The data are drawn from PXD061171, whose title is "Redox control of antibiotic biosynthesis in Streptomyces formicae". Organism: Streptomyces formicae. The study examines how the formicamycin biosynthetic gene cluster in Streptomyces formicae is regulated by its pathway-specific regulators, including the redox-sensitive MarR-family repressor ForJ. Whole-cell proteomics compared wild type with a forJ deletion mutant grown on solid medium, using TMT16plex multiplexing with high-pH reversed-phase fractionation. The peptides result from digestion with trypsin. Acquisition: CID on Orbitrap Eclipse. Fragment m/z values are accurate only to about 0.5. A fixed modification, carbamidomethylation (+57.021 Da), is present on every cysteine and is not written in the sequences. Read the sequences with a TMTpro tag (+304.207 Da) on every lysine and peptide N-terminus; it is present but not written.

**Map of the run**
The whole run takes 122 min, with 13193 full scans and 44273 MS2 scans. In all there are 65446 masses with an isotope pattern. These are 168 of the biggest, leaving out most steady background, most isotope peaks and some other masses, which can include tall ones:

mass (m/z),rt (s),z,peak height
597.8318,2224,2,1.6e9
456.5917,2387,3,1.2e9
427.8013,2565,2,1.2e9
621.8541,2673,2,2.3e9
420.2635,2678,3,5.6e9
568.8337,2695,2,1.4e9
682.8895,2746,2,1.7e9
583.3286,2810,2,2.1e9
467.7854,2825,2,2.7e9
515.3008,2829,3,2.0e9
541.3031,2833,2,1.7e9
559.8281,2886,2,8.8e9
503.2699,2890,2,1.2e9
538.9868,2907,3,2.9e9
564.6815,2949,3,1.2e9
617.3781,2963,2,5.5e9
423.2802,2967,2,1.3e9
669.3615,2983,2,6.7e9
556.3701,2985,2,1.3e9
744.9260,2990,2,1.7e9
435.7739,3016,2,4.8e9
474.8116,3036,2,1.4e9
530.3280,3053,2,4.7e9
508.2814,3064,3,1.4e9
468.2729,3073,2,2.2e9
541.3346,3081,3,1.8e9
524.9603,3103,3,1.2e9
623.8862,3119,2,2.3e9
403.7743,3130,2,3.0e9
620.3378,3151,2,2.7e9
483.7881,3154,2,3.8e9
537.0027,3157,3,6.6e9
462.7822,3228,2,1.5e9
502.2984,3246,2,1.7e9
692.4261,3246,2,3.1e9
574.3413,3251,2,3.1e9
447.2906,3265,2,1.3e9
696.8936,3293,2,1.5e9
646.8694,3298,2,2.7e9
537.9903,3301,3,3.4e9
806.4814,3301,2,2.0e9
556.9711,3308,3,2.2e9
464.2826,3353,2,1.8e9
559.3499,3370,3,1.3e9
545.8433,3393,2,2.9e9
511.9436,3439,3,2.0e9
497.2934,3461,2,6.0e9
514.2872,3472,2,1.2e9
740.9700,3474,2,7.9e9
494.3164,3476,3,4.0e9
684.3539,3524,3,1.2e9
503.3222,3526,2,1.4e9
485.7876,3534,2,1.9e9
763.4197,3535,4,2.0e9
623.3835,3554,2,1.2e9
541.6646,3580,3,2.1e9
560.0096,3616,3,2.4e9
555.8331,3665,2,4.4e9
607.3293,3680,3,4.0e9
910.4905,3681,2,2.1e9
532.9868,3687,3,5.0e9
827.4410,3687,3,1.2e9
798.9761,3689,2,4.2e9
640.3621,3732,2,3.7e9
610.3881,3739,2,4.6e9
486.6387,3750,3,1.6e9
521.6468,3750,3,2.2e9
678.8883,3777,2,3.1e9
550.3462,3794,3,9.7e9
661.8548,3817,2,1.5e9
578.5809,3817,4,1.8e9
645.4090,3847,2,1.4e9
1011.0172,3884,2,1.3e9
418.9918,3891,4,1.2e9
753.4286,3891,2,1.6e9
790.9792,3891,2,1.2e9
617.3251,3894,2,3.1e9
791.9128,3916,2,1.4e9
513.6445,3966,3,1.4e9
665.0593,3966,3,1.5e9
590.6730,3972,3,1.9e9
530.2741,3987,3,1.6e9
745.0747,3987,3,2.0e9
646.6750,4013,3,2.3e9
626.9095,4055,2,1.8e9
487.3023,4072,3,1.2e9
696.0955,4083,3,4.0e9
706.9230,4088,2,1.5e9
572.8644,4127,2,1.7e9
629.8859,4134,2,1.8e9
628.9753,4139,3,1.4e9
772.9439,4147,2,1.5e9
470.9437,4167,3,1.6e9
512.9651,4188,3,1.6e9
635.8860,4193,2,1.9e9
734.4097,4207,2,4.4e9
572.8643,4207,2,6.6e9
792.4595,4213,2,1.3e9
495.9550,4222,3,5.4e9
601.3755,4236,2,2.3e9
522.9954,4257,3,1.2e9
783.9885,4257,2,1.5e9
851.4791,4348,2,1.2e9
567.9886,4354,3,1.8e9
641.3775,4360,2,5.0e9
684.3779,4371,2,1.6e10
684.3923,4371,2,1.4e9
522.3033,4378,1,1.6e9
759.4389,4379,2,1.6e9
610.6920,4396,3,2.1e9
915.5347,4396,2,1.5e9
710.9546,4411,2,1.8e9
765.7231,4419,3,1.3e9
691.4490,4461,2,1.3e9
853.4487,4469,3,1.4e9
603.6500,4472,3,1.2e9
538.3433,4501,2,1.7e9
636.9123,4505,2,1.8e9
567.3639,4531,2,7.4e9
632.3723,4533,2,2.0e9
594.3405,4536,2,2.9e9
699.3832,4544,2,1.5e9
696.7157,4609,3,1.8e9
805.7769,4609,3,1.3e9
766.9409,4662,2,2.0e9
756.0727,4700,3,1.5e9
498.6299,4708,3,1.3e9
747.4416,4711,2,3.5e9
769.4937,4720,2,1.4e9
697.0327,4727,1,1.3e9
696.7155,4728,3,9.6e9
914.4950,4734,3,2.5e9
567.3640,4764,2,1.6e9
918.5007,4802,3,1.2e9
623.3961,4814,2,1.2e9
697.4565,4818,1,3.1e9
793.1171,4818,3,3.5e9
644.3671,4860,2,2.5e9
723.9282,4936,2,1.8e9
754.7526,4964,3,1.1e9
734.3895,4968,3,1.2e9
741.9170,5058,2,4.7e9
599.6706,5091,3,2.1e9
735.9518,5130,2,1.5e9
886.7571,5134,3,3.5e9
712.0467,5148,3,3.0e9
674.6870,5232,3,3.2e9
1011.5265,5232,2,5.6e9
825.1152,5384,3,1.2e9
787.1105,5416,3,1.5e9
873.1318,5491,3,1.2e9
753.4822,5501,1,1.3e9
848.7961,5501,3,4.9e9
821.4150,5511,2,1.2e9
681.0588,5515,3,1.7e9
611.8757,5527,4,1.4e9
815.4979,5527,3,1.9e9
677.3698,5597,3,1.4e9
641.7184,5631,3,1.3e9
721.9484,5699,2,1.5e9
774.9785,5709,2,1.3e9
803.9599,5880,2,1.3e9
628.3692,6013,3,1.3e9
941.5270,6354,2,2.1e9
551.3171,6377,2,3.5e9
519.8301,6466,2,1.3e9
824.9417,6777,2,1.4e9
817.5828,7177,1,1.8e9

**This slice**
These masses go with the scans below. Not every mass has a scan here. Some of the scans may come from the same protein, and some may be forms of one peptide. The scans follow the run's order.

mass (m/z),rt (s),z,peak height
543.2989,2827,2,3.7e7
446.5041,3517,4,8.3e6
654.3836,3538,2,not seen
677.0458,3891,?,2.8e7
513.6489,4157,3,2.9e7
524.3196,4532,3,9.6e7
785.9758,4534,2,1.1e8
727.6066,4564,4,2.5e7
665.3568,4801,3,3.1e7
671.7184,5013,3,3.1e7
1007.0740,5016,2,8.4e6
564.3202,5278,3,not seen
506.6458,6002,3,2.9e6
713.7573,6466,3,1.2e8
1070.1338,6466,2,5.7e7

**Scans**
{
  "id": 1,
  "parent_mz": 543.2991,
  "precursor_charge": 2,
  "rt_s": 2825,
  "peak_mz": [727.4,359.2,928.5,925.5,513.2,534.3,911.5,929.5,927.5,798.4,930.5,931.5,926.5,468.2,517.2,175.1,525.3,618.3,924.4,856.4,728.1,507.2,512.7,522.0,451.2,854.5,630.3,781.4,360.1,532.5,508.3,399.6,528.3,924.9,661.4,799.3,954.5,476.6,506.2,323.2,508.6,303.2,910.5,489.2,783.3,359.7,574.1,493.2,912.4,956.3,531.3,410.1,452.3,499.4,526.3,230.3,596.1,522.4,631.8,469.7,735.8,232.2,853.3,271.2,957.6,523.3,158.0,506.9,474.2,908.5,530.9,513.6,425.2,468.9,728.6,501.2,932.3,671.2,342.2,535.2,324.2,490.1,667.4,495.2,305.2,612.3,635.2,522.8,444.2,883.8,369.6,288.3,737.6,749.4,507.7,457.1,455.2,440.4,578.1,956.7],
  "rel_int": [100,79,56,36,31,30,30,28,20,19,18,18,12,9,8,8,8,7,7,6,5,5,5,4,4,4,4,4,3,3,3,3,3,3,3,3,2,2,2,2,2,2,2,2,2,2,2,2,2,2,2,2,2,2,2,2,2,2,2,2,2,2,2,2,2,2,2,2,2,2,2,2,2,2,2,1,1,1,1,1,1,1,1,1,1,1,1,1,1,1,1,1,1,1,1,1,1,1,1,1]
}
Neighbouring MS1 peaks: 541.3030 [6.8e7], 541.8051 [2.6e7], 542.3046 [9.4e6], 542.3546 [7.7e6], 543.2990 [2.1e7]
Peptide matches: {"YGSDALR": "99%"}
From: Valine--tRNA ligase (valS, A0A291Q8K4)
Peaks accounted for:
175.1 → y1
359.2 → y3
618.3 → y6
468.2 → b1
525.3 → b2
727.4 → b4
798.4 → b5
911.5 → b6
507.2 → b2-H2O
534.3 → precursor-H2O++
526.3 → b2 isotope
799.3 → b5 isotope
912.4 → b6 isotope

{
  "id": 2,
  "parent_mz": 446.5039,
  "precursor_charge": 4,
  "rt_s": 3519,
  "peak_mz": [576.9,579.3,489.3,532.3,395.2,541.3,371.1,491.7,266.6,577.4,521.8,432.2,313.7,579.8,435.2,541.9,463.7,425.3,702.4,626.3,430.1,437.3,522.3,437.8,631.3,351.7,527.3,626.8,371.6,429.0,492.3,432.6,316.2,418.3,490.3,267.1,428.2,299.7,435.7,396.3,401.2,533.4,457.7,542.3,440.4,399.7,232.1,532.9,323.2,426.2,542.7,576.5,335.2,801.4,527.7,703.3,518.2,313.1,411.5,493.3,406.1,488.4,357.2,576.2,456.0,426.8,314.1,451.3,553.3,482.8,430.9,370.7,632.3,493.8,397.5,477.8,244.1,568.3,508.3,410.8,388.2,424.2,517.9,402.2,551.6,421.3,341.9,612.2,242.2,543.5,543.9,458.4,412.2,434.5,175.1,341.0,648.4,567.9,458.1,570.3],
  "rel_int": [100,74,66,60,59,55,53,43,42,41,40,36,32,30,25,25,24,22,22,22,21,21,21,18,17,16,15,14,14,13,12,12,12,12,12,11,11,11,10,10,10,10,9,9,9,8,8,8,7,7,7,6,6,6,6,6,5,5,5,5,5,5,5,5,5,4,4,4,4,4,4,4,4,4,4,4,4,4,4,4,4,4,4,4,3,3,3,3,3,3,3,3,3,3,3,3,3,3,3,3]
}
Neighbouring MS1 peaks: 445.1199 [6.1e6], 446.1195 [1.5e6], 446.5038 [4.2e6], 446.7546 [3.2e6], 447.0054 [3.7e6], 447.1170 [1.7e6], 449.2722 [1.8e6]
Peptide matches: {"LAHDGALVAVHYGR": "99%"}
From: 3-oxoacyl-[acyl-carrier protein] reductase (KY5_7357c, A0A291QLQ4)
Peaks accounted for:
175.1 → y1
232.1 → y2
395.2 → y3
532.3 → y4
266.6 → y4++
631.3 → y5
316.2 → y5++
702.4 → y6
351.7 → y6++
801.4 → y7
401.2 → y7++
521.8 → y10++
579.3 → y11++
432.2 → y12+++
418.3 → b1
489.3 → b2
313.7 → b3++
371.1 → b4++
399.7 → b5++
435.2 → b6++
491.7 → b7++
541.3 → b8++
576.9 → b9++
626.3 → b3 or b10++
396.3 → y3 isotope
490.3 → b2 isotope
632.3 → y5 isotope
703.3 → y6 isotope

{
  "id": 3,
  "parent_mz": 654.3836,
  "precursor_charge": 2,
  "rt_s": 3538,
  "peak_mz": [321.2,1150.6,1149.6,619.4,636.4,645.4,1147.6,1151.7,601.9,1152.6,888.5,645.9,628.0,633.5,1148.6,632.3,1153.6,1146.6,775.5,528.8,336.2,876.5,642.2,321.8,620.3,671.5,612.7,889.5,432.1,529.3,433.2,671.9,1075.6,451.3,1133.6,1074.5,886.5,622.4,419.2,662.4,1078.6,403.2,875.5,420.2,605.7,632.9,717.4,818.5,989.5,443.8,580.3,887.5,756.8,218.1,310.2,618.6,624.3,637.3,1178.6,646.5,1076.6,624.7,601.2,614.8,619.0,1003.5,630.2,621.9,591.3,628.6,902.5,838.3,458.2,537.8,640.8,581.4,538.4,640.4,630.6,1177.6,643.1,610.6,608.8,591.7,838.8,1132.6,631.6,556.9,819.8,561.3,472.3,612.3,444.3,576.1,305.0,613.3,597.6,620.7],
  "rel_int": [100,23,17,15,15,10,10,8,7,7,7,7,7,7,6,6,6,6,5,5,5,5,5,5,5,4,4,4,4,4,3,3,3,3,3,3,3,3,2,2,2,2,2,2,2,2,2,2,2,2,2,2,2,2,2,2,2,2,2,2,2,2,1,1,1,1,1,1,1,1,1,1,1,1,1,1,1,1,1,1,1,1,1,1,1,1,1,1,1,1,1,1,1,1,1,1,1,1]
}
Peptide matches: {"NATALITGSR": "90%"}
From: Universal stress protein family (KY5_7201, A0A291QKI6)
Peaks accounted for:
717.4 → y7
419.2 → b1
662.4 → b4
775.5 → b5
888.5 → b6
1133.6 → b9
403.2 → y4-NH3

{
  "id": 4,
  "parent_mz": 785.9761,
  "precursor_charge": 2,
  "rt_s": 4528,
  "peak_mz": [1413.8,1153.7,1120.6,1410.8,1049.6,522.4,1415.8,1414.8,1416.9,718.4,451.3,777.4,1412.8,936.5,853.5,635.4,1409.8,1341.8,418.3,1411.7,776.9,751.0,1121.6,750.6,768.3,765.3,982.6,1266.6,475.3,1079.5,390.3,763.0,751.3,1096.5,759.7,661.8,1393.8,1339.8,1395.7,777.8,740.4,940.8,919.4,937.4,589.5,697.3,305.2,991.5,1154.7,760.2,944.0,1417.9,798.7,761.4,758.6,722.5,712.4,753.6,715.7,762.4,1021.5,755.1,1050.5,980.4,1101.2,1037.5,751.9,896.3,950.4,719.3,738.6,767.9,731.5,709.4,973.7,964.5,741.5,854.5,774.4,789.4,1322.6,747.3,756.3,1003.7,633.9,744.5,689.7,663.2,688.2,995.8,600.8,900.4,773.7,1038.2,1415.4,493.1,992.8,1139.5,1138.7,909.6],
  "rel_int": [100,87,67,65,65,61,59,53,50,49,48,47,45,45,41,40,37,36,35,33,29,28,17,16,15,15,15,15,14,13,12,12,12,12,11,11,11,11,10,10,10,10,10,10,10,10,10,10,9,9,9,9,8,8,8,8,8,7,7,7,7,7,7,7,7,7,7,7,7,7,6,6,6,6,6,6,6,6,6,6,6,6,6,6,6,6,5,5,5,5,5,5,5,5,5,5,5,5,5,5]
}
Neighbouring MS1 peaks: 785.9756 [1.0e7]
Peptide matches: {"LGNEAFLAK": "99%"}
From: Valine--tRNA ligase (valS, A0A291Q8K4)
Peaks accounted for:
451.3 → y1
522.4 → y2
635.4 → y3
853.5 → y5
982.6 → y6
1096.5 → y7
1153.7 → y8
418.3 → b1
475.3 → b2
718.4 → b4
789.4 → b5
936.5 → b6
1049.6 → b7
1120.6 → b8
964.5 → y6-H2O
1079.5 → y7-NH3
919.4 → b6-NH3
390.3 → a1
761.4 → a5
1021.5 → a7
776.9 → precursor-H2O++
719.3 → b4 isotope
854.5 → y5 isotope
937.4 → b6 isotope
1050.5 → b7 isotope
1121.6 → b8 isotope
1154.7 → y8 isotope

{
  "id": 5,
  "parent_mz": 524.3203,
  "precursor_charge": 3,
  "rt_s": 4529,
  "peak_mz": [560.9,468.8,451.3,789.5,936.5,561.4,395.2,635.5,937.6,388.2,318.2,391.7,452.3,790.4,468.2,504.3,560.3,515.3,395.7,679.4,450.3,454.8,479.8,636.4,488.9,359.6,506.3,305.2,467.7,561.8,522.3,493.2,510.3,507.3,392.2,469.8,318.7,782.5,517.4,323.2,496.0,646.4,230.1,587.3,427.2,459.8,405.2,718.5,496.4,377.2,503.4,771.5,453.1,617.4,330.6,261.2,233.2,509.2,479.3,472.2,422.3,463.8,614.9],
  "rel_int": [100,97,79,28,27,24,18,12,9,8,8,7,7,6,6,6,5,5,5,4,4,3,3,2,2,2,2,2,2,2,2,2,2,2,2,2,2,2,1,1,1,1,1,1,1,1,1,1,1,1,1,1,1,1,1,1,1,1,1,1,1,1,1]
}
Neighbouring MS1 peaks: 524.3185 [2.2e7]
Same neutral mass as scan 4, at another charge and at about the same time. Shared peaks include that scan's b5, b6, y1 and y3.
Peptide matches: {"LGNEAFLAK": "99%"}
From: Valine--tRNA ligase (valS, A0A291Q8K4)
Peaks accounted for:
451.3 → y1
635.5 → y3
318.2 → y3++
391.7 → y4++
789.5 → b5
395.2 → b5++
936.5 → b6
468.8 → b6++
560.9 → b8++
504.3 → y2-H2O
452.3 → y1 isotope
636.4 → y3 isotope
790.4 → b5 isotope
937.6 → b6 isotope

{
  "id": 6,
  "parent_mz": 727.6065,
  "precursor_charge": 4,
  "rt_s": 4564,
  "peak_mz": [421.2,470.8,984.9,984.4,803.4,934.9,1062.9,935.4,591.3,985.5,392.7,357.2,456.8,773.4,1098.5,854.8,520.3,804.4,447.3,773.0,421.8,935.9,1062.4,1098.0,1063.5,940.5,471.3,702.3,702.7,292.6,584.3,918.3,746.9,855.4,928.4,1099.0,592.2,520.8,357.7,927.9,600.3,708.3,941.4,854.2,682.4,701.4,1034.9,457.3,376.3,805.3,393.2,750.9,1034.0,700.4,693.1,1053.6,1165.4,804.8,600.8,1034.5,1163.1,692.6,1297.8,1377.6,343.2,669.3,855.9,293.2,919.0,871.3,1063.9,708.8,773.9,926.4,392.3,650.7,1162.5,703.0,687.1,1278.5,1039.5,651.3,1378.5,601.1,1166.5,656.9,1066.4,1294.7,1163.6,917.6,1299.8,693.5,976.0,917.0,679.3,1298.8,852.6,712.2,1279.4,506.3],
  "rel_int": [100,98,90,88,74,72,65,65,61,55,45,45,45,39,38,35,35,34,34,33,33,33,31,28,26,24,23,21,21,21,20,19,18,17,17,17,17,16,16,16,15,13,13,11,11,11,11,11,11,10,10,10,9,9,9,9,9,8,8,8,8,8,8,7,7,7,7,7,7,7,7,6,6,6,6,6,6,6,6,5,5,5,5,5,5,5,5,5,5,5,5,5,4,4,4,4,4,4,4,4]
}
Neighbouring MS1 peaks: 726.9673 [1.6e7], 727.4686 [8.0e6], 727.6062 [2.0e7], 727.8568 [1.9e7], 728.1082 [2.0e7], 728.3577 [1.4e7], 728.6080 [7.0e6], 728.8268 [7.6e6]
Peptide matches: {"AAHEAGVVCTDEYFLHPDPFATR": "99%"}
From: Putative SimX4-like protein (KY5_6983, A0A291QJW6)
Peaks accounted for:
591.3 → y5
803.4 → y7
1053.6 → y9
682.4 → y11++
746.9 → y12++
804.8 → y13++
855.4 → y14++
934.9 → y15++
1034.0 → y17++
1062.9 → y18++
1098.5 → y19++
1162.5 → y20++
376.3 → b1
447.3 → b2
584.3 → b3
292.6 → b3++
357.2 → b4++
392.7 → b5++
421.2 → b6++
1039.5 → b8
520.3 → b8++
600.3 → b9++
708.3 → b11++
773.0 → b12++
928.4 → b14++
470.8 → b7++ or y8++
940.5 → y8 or b7
984.4 → y16++ or b15++
592.2 → y5 isotope

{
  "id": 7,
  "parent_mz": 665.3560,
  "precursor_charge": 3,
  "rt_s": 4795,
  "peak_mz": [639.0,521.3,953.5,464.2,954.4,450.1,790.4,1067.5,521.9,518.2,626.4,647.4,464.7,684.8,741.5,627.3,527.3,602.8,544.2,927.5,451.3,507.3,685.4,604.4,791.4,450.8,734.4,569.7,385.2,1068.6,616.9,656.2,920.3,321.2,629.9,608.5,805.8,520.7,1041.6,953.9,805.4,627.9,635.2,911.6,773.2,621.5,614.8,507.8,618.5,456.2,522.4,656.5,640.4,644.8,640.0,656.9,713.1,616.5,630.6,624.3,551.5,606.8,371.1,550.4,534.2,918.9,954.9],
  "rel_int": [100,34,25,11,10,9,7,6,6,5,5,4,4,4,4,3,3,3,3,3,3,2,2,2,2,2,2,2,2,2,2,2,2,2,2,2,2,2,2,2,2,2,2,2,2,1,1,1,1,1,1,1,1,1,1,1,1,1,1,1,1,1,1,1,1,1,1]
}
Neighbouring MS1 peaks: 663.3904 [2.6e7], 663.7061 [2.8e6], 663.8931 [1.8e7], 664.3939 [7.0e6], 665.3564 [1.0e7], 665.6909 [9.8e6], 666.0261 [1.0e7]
Peptide matches: {"IWWHNPDDVAAPLR": "99%"}
From: Putative DNA-binding protein (KY5_1438c, A0A291Q4M8)
Peaks accounted for:
527.3 → y5
626.4 → y6
741.5 → y7
953.5 → y9
1067.5 → y10
602.8 → y11++
604.4 → b2
790.4 → b3
927.5 → b4
521.3 → b5++
569.7 → b6++
684.8 → b8++
734.4 → b9++
464.2 → b4++ or y12+++
791.4 → b3 isotope
1068.6 → y10 isotope

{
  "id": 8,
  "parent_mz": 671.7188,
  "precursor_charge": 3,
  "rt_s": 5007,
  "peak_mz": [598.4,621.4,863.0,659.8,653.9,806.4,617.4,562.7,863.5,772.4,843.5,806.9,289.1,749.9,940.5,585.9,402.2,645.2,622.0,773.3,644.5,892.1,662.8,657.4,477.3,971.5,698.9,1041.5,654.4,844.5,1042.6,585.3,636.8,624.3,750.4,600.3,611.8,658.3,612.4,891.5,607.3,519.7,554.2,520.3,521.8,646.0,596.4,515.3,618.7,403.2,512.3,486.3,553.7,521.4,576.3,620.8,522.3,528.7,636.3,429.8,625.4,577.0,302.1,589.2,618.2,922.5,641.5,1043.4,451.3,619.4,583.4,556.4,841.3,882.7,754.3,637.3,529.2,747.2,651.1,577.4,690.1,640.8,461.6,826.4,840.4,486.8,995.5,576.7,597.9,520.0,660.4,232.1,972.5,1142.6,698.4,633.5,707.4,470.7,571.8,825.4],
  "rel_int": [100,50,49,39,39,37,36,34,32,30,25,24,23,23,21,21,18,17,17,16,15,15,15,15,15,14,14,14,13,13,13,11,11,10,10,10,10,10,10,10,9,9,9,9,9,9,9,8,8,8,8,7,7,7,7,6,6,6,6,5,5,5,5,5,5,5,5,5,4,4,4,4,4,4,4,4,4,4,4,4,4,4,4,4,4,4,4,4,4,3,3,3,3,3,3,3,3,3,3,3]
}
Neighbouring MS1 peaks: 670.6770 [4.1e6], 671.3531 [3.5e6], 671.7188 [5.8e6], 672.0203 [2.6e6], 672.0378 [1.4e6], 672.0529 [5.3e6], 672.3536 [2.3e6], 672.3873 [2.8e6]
Peptide matches: {"QALPGSLAQAQELIGGR": "99%"}
From: Cell division initiation protein (KY5_5750, A0A291QGS6)
Peaks accounted for:
232.1 → y2
289.1 → y3
402.2 → y4
515.3 → y5
644.5 → y6
772.4 → y7
843.5 → y8
622.0 → y12++
698.9 → y14++
617.4 → b3
585.9 → b9++
621.4 → b10++
749.9 → b12++
806.4 → b13++
863.0 → b14++
891.5 → b15++
600.3 → b3-NH3
612.4 → b10-H2O++
521.8 → y10++ or b8++
971.5 → y9 or b7
1042.6 → y10 or b8
773.3 → y7 isotope
844.5 → y8 isotope

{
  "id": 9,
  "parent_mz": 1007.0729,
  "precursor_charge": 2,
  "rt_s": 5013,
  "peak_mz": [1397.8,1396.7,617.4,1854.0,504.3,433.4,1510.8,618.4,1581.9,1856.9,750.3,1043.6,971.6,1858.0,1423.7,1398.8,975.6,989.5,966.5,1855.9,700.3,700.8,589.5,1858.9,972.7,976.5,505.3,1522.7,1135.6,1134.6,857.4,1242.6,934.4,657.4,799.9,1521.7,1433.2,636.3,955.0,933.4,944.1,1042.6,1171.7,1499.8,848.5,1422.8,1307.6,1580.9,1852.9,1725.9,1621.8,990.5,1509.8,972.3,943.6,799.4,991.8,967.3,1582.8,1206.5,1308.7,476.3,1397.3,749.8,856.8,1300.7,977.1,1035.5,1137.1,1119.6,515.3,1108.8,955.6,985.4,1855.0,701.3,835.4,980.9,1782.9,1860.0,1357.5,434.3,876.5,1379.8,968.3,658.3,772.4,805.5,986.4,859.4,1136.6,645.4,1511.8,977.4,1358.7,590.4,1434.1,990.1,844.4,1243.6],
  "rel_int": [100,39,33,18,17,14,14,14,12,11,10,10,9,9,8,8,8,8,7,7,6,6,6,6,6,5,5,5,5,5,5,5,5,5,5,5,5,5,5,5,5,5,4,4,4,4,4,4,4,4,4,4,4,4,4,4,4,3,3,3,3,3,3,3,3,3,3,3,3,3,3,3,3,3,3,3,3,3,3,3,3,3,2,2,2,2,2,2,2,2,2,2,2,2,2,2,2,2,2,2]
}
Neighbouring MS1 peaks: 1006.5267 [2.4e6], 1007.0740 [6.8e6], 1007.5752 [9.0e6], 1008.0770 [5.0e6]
Same neutral mass as scan 8, in a different charge state and at about the same time. The peaks in common include that scan's b3, y5 and y7.
Peptide matches: {"QALPGSLAQAQELIGGR": "99%"}
From: Cell division initiation protein (KY5_5750, A0A291QGS6)
Peaks accounted for:
515.3 → y5
772.4 → y7
1396.7 → y14
1509.8 → y15
1580.9 → y16
433.4 → b1
504.3 → b2
617.4 → b3
1379.8 → y14-NH3
476.3 → a2
589.5 → a3
943.6 → a7
971.6 → b7 or y9
434.3 → b1 isotope
505.3 → b2 isotope
618.4 → b3 isotope

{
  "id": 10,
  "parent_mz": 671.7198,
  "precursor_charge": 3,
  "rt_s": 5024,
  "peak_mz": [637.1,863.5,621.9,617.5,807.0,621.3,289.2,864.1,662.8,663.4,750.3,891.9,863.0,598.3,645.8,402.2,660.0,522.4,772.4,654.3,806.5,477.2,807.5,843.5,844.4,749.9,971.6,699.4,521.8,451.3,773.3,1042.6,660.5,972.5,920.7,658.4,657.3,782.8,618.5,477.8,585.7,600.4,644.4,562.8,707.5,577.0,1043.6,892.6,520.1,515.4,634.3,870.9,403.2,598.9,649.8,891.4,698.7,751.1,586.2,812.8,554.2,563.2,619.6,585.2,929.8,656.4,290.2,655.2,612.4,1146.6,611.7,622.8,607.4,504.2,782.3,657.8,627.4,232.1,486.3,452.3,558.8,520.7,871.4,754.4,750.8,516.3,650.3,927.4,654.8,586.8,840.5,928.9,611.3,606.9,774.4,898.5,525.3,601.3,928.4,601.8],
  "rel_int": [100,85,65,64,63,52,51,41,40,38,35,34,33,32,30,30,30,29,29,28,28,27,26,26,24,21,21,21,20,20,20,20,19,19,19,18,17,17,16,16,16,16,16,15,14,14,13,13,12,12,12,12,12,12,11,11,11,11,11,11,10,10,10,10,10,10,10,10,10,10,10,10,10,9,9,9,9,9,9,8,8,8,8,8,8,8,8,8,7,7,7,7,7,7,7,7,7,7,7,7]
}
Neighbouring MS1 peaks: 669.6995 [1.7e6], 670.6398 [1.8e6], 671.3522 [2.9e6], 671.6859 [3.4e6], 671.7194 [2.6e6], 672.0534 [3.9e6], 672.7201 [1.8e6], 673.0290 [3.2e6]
Same precursor as scan 8 and at about the same time. The peaks in common include that scan's y2, y3, y4, y5, y6, y7, y8 and y12++.
Peptide matches: {"QALPGSLAQAQELIGGR": "99%"}
From: Cell division initiation protein (KY5_5750, A0A291QGS6)
Peaks accounted for:
232.1 → y2
289.2 → y3
402.2 → y4
515.4 → y5
644.4 → y6
772.4 → y7
843.5 → y8
621.9 → y12++
650.3 → y13++
504.2 → b2
617.5 → b3
621.3 → b10++
750.3 → b12++
806.5 → b13++
863.5 → b14++
891.9 → b15++
840.5 → b6-H2O
486.3 → y9++ or b2-H2O
521.8 → y10++ or b8++
971.6 → b7 or y9
1042.6 → b8 or y10
618.5 → b3 isotope

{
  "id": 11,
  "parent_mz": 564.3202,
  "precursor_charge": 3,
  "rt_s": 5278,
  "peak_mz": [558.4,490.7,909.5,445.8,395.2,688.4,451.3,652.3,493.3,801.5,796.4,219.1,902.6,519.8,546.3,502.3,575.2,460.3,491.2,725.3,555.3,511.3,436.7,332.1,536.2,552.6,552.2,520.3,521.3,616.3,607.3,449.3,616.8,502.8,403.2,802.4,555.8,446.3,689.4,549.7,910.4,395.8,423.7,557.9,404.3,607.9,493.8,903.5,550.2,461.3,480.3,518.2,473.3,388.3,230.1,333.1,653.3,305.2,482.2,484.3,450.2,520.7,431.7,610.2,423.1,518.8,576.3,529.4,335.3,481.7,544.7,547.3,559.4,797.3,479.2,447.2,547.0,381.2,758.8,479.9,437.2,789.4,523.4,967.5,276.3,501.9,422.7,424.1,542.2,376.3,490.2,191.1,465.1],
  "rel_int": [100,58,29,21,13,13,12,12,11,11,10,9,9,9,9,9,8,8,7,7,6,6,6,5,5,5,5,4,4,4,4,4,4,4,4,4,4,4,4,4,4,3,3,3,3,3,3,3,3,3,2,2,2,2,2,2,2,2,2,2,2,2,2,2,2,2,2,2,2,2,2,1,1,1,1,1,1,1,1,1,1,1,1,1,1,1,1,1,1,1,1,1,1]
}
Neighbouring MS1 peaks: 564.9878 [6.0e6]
Peptide matches: {"AFEHTLIDALTR": "99%"}
From: Valine--tRNA ligase (valS, A0A291Q8K4)
Peaks accounted for:
460.3 → y4
575.2 → y5
688.4 → y6
801.5 → y7
902.6 → y8
520.3 → y9++
652.3 → b3
395.2 → b4++
445.8 → b5++
502.3 → b6++
616.3 → b8++
493.3 → b6-H2O++
558.4 → precursor-H2O+++
461.3 → y4 isotope
576.3 → y5 isotope
653.3 → b3 isotope
689.4 → y6 isotope
802.4 → y7 isotope
903.5 → y8 isotope

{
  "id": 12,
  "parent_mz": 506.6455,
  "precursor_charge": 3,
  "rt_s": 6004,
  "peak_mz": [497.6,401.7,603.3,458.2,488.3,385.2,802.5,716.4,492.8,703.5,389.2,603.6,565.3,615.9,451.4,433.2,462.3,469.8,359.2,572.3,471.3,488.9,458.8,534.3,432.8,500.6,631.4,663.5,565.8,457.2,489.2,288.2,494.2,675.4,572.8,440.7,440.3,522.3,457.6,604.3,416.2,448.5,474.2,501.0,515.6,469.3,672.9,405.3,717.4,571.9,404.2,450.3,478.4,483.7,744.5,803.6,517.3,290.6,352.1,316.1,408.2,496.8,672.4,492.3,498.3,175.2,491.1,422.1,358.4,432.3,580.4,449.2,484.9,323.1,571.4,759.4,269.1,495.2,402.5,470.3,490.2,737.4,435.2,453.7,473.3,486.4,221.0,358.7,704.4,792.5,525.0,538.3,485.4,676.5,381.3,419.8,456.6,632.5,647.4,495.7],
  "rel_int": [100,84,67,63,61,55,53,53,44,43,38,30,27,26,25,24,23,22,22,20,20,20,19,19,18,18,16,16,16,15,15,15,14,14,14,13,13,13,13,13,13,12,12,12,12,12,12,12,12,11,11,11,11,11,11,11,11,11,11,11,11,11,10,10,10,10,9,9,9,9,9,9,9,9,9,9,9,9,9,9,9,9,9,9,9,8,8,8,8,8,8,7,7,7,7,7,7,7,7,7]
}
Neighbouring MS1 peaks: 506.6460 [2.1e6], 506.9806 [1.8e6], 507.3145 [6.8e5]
Peptide matches: {"VLGEVLDVTLR": "99%"}
From: Valine--tRNA ligase (valS, A0A291Q8K4)
Peaks accounted for:
175.2 → y1
288.2 → y2
389.2 → y3
488.3 → y4
603.3 → y5
716.4 → y6
358.7 → y6++
408.2 → y7++
404.2 → b1
517.3 → b2
703.5 → b4
802.5 → b5
401.7 → b5++
458.2 → b6++
565.3 → b8++
615.9 → b9++
672.4 → b10++
471.3 → y4-NH3
704.4 → b4 isotope
717.4 → y6 isotope
803.6 → b5 isotope

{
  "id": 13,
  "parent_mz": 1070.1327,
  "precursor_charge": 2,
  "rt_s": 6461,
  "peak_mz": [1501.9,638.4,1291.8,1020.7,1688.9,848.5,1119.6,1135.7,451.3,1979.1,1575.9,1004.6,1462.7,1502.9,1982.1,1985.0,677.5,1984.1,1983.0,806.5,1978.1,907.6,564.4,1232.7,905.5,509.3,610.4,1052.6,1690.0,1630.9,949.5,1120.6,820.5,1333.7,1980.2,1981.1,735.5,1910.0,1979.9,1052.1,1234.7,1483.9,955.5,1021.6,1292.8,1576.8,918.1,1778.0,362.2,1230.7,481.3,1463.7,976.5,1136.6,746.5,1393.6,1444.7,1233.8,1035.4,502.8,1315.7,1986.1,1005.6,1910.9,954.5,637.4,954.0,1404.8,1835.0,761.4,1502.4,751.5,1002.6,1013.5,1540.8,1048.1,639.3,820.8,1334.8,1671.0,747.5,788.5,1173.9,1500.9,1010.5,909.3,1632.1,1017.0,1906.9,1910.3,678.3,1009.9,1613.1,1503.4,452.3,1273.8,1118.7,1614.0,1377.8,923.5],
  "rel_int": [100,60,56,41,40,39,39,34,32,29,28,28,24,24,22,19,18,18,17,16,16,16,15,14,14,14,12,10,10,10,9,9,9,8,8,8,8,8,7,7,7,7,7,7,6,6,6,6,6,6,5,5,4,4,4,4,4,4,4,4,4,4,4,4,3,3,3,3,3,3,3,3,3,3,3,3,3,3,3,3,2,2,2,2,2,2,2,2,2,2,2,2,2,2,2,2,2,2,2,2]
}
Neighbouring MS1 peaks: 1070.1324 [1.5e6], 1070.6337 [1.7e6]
Peptide matches: {"GFEPIGVDLTELLK": "99%"}
From: NG,NG-dimethylarginine dimethylaminohydrolase 1 (KY5_4570, A0A291QDC9)
Peaks accounted for:
451.3 → y1
564.4 → y2
677.5 → y3
806.5 → y4
907.6 → y5
1020.7 → y6
1135.7 → y7
1291.8 → y9
1404.8 → y10
1501.9 → y11
751.5 → y11++
1630.9 → y12
1778.0 → y13
362.2 → b1
509.3 → b2
638.4 → b3
735.5 → b4
848.5 → b5
905.5 → b6
1004.6 → b7
1119.6 → b8
1232.7 → b9
1333.7 → b10
1462.7 → b11
1575.9 → b12
1688.9 → b13
788.5 → y4-H2O
1002.6 → y6-H2O
1118.7 → y7-NH3
1273.8 → y9-H2O
1483.9 → y11-H2O
1315.7 → b10-H2O
1444.7 → b11-H2O
1671.0 → b13-H2O
481.3 → a2
610.4 → a3
820.5 → a5
452.3 → y1 isotope
639.3 → b3 isotope
1005.6 → b7 isotope
1021.6 → y6 isotope
1120.6 → b8 isotope
1136.6 → y7 isotope
1233.8 → b9 isotope
1292.8 → y9 isotope
1334.8 → b10 isotope
1463.7 → b11 isotope
1576.8 → b12 isotope
1632.1 → y12 isotope
1690.0 → b13 isotope

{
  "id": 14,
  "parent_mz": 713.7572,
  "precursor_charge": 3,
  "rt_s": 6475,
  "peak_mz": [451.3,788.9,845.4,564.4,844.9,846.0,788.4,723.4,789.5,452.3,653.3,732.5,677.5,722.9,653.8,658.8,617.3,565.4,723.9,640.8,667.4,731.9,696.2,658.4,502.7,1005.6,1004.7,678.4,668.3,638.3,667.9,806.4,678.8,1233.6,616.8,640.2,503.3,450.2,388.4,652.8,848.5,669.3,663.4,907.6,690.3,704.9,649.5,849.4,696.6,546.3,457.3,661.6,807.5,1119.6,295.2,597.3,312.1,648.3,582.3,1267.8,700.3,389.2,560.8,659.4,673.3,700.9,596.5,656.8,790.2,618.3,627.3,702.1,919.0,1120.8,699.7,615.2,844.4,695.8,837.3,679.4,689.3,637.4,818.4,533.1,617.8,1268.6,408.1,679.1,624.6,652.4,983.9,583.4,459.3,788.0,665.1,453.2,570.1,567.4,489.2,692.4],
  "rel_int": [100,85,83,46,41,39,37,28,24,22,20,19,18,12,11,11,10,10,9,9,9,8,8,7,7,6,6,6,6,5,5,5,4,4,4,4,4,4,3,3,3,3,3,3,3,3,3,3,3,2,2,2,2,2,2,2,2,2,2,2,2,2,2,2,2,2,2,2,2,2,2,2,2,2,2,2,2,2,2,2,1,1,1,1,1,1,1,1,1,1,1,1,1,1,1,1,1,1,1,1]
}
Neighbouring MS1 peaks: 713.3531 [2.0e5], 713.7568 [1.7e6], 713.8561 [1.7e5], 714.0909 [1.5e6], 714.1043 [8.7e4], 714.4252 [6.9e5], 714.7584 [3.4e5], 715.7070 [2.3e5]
Same neutral mass as scan 13, in a different charge state and at about the same time. Shared peaks include that scan's b5, b7, b8, y1, y2, y3, y4 and y5.
Peptide matches: {"GFEPIGVDLTELLK": "99%"}
From: NG,NG-dimethylarginine dimethylaminohydrolase 1 (KY5_4570, A0A291QDC9)
Peaks accounted for:
451.3 → y1
564.4 → y2
677.5 → y3
806.4 → y4
907.6 → y5
638.3 → b3
848.5 → b5
1004.7 → b7
502.7 → b7++
1119.6 → b8
617.3 → b9++
667.4 → b10++
731.9 → b11++
788.9 → b12++
845.4 → b13++
546.3 → y2-H2O
658.4 → b10-H2O++
722.9 → b11-H2O++
452.3 → y1 isotope
565.4 → y2 isotope
678.4 → y3 isotope
807.5 → y4 isotope

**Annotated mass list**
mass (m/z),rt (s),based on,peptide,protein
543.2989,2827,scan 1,YGSDALR,valS
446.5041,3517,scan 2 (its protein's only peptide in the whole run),LAHDGALVAVHYGR,3-oxoacyl-[acyl-carrier protein] reductase (A0A291QLQ4) (rests on one peptide)
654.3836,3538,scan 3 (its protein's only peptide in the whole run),NATALITGSR,Universal stress protein family (A0A291QKI6) (rests on one peptide)
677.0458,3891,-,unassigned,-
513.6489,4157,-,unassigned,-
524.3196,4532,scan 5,LGNEAFLAK,valS
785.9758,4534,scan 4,LGNEAFLAK,valS
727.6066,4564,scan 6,AAHEAGVVCTDEYFLHPDPFATR,Putative SimX4-like protein (A0A291QJW6)
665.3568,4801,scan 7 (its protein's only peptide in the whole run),IWWHNPDDVAAPLR,Putative DNA-binding protein (A0A291Q4M8) (rests on one peptide)
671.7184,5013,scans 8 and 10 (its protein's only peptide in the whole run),QALPGSLAQAQELIGGR,Cell division initiation protein (A0A291QGS6) (rests on one peptide)
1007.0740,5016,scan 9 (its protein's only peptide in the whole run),QALPGSLAQAQELIGGR,Cell division initiation protein (A0A291QGS6) (rests on one peptide)
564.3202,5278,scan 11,AFEHTLIDALTR,valS
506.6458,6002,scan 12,VLGEVLDVTLR,valS
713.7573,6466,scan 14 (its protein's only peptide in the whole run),GFEPIGVDLTELLK,"NG,NG-dimethylarginine dimethylaminohydrolase 1 (A0A291QDC9) (rests on one peptide)"
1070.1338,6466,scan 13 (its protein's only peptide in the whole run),GFEPIGVDLTELLK,"NG,NG-dimethylarginine dimethylaminohydrolase 1 (A0A291QDC9) (rests on one peptide)"

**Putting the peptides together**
- Scans 1, 4, 5, 11 and 12: 4 peptides of Valine--tRNA ligase (valS, A0A291Q8K4). These scans cover residues 68-79, 549-555, 676-686 and 833-841 of its 874 residues.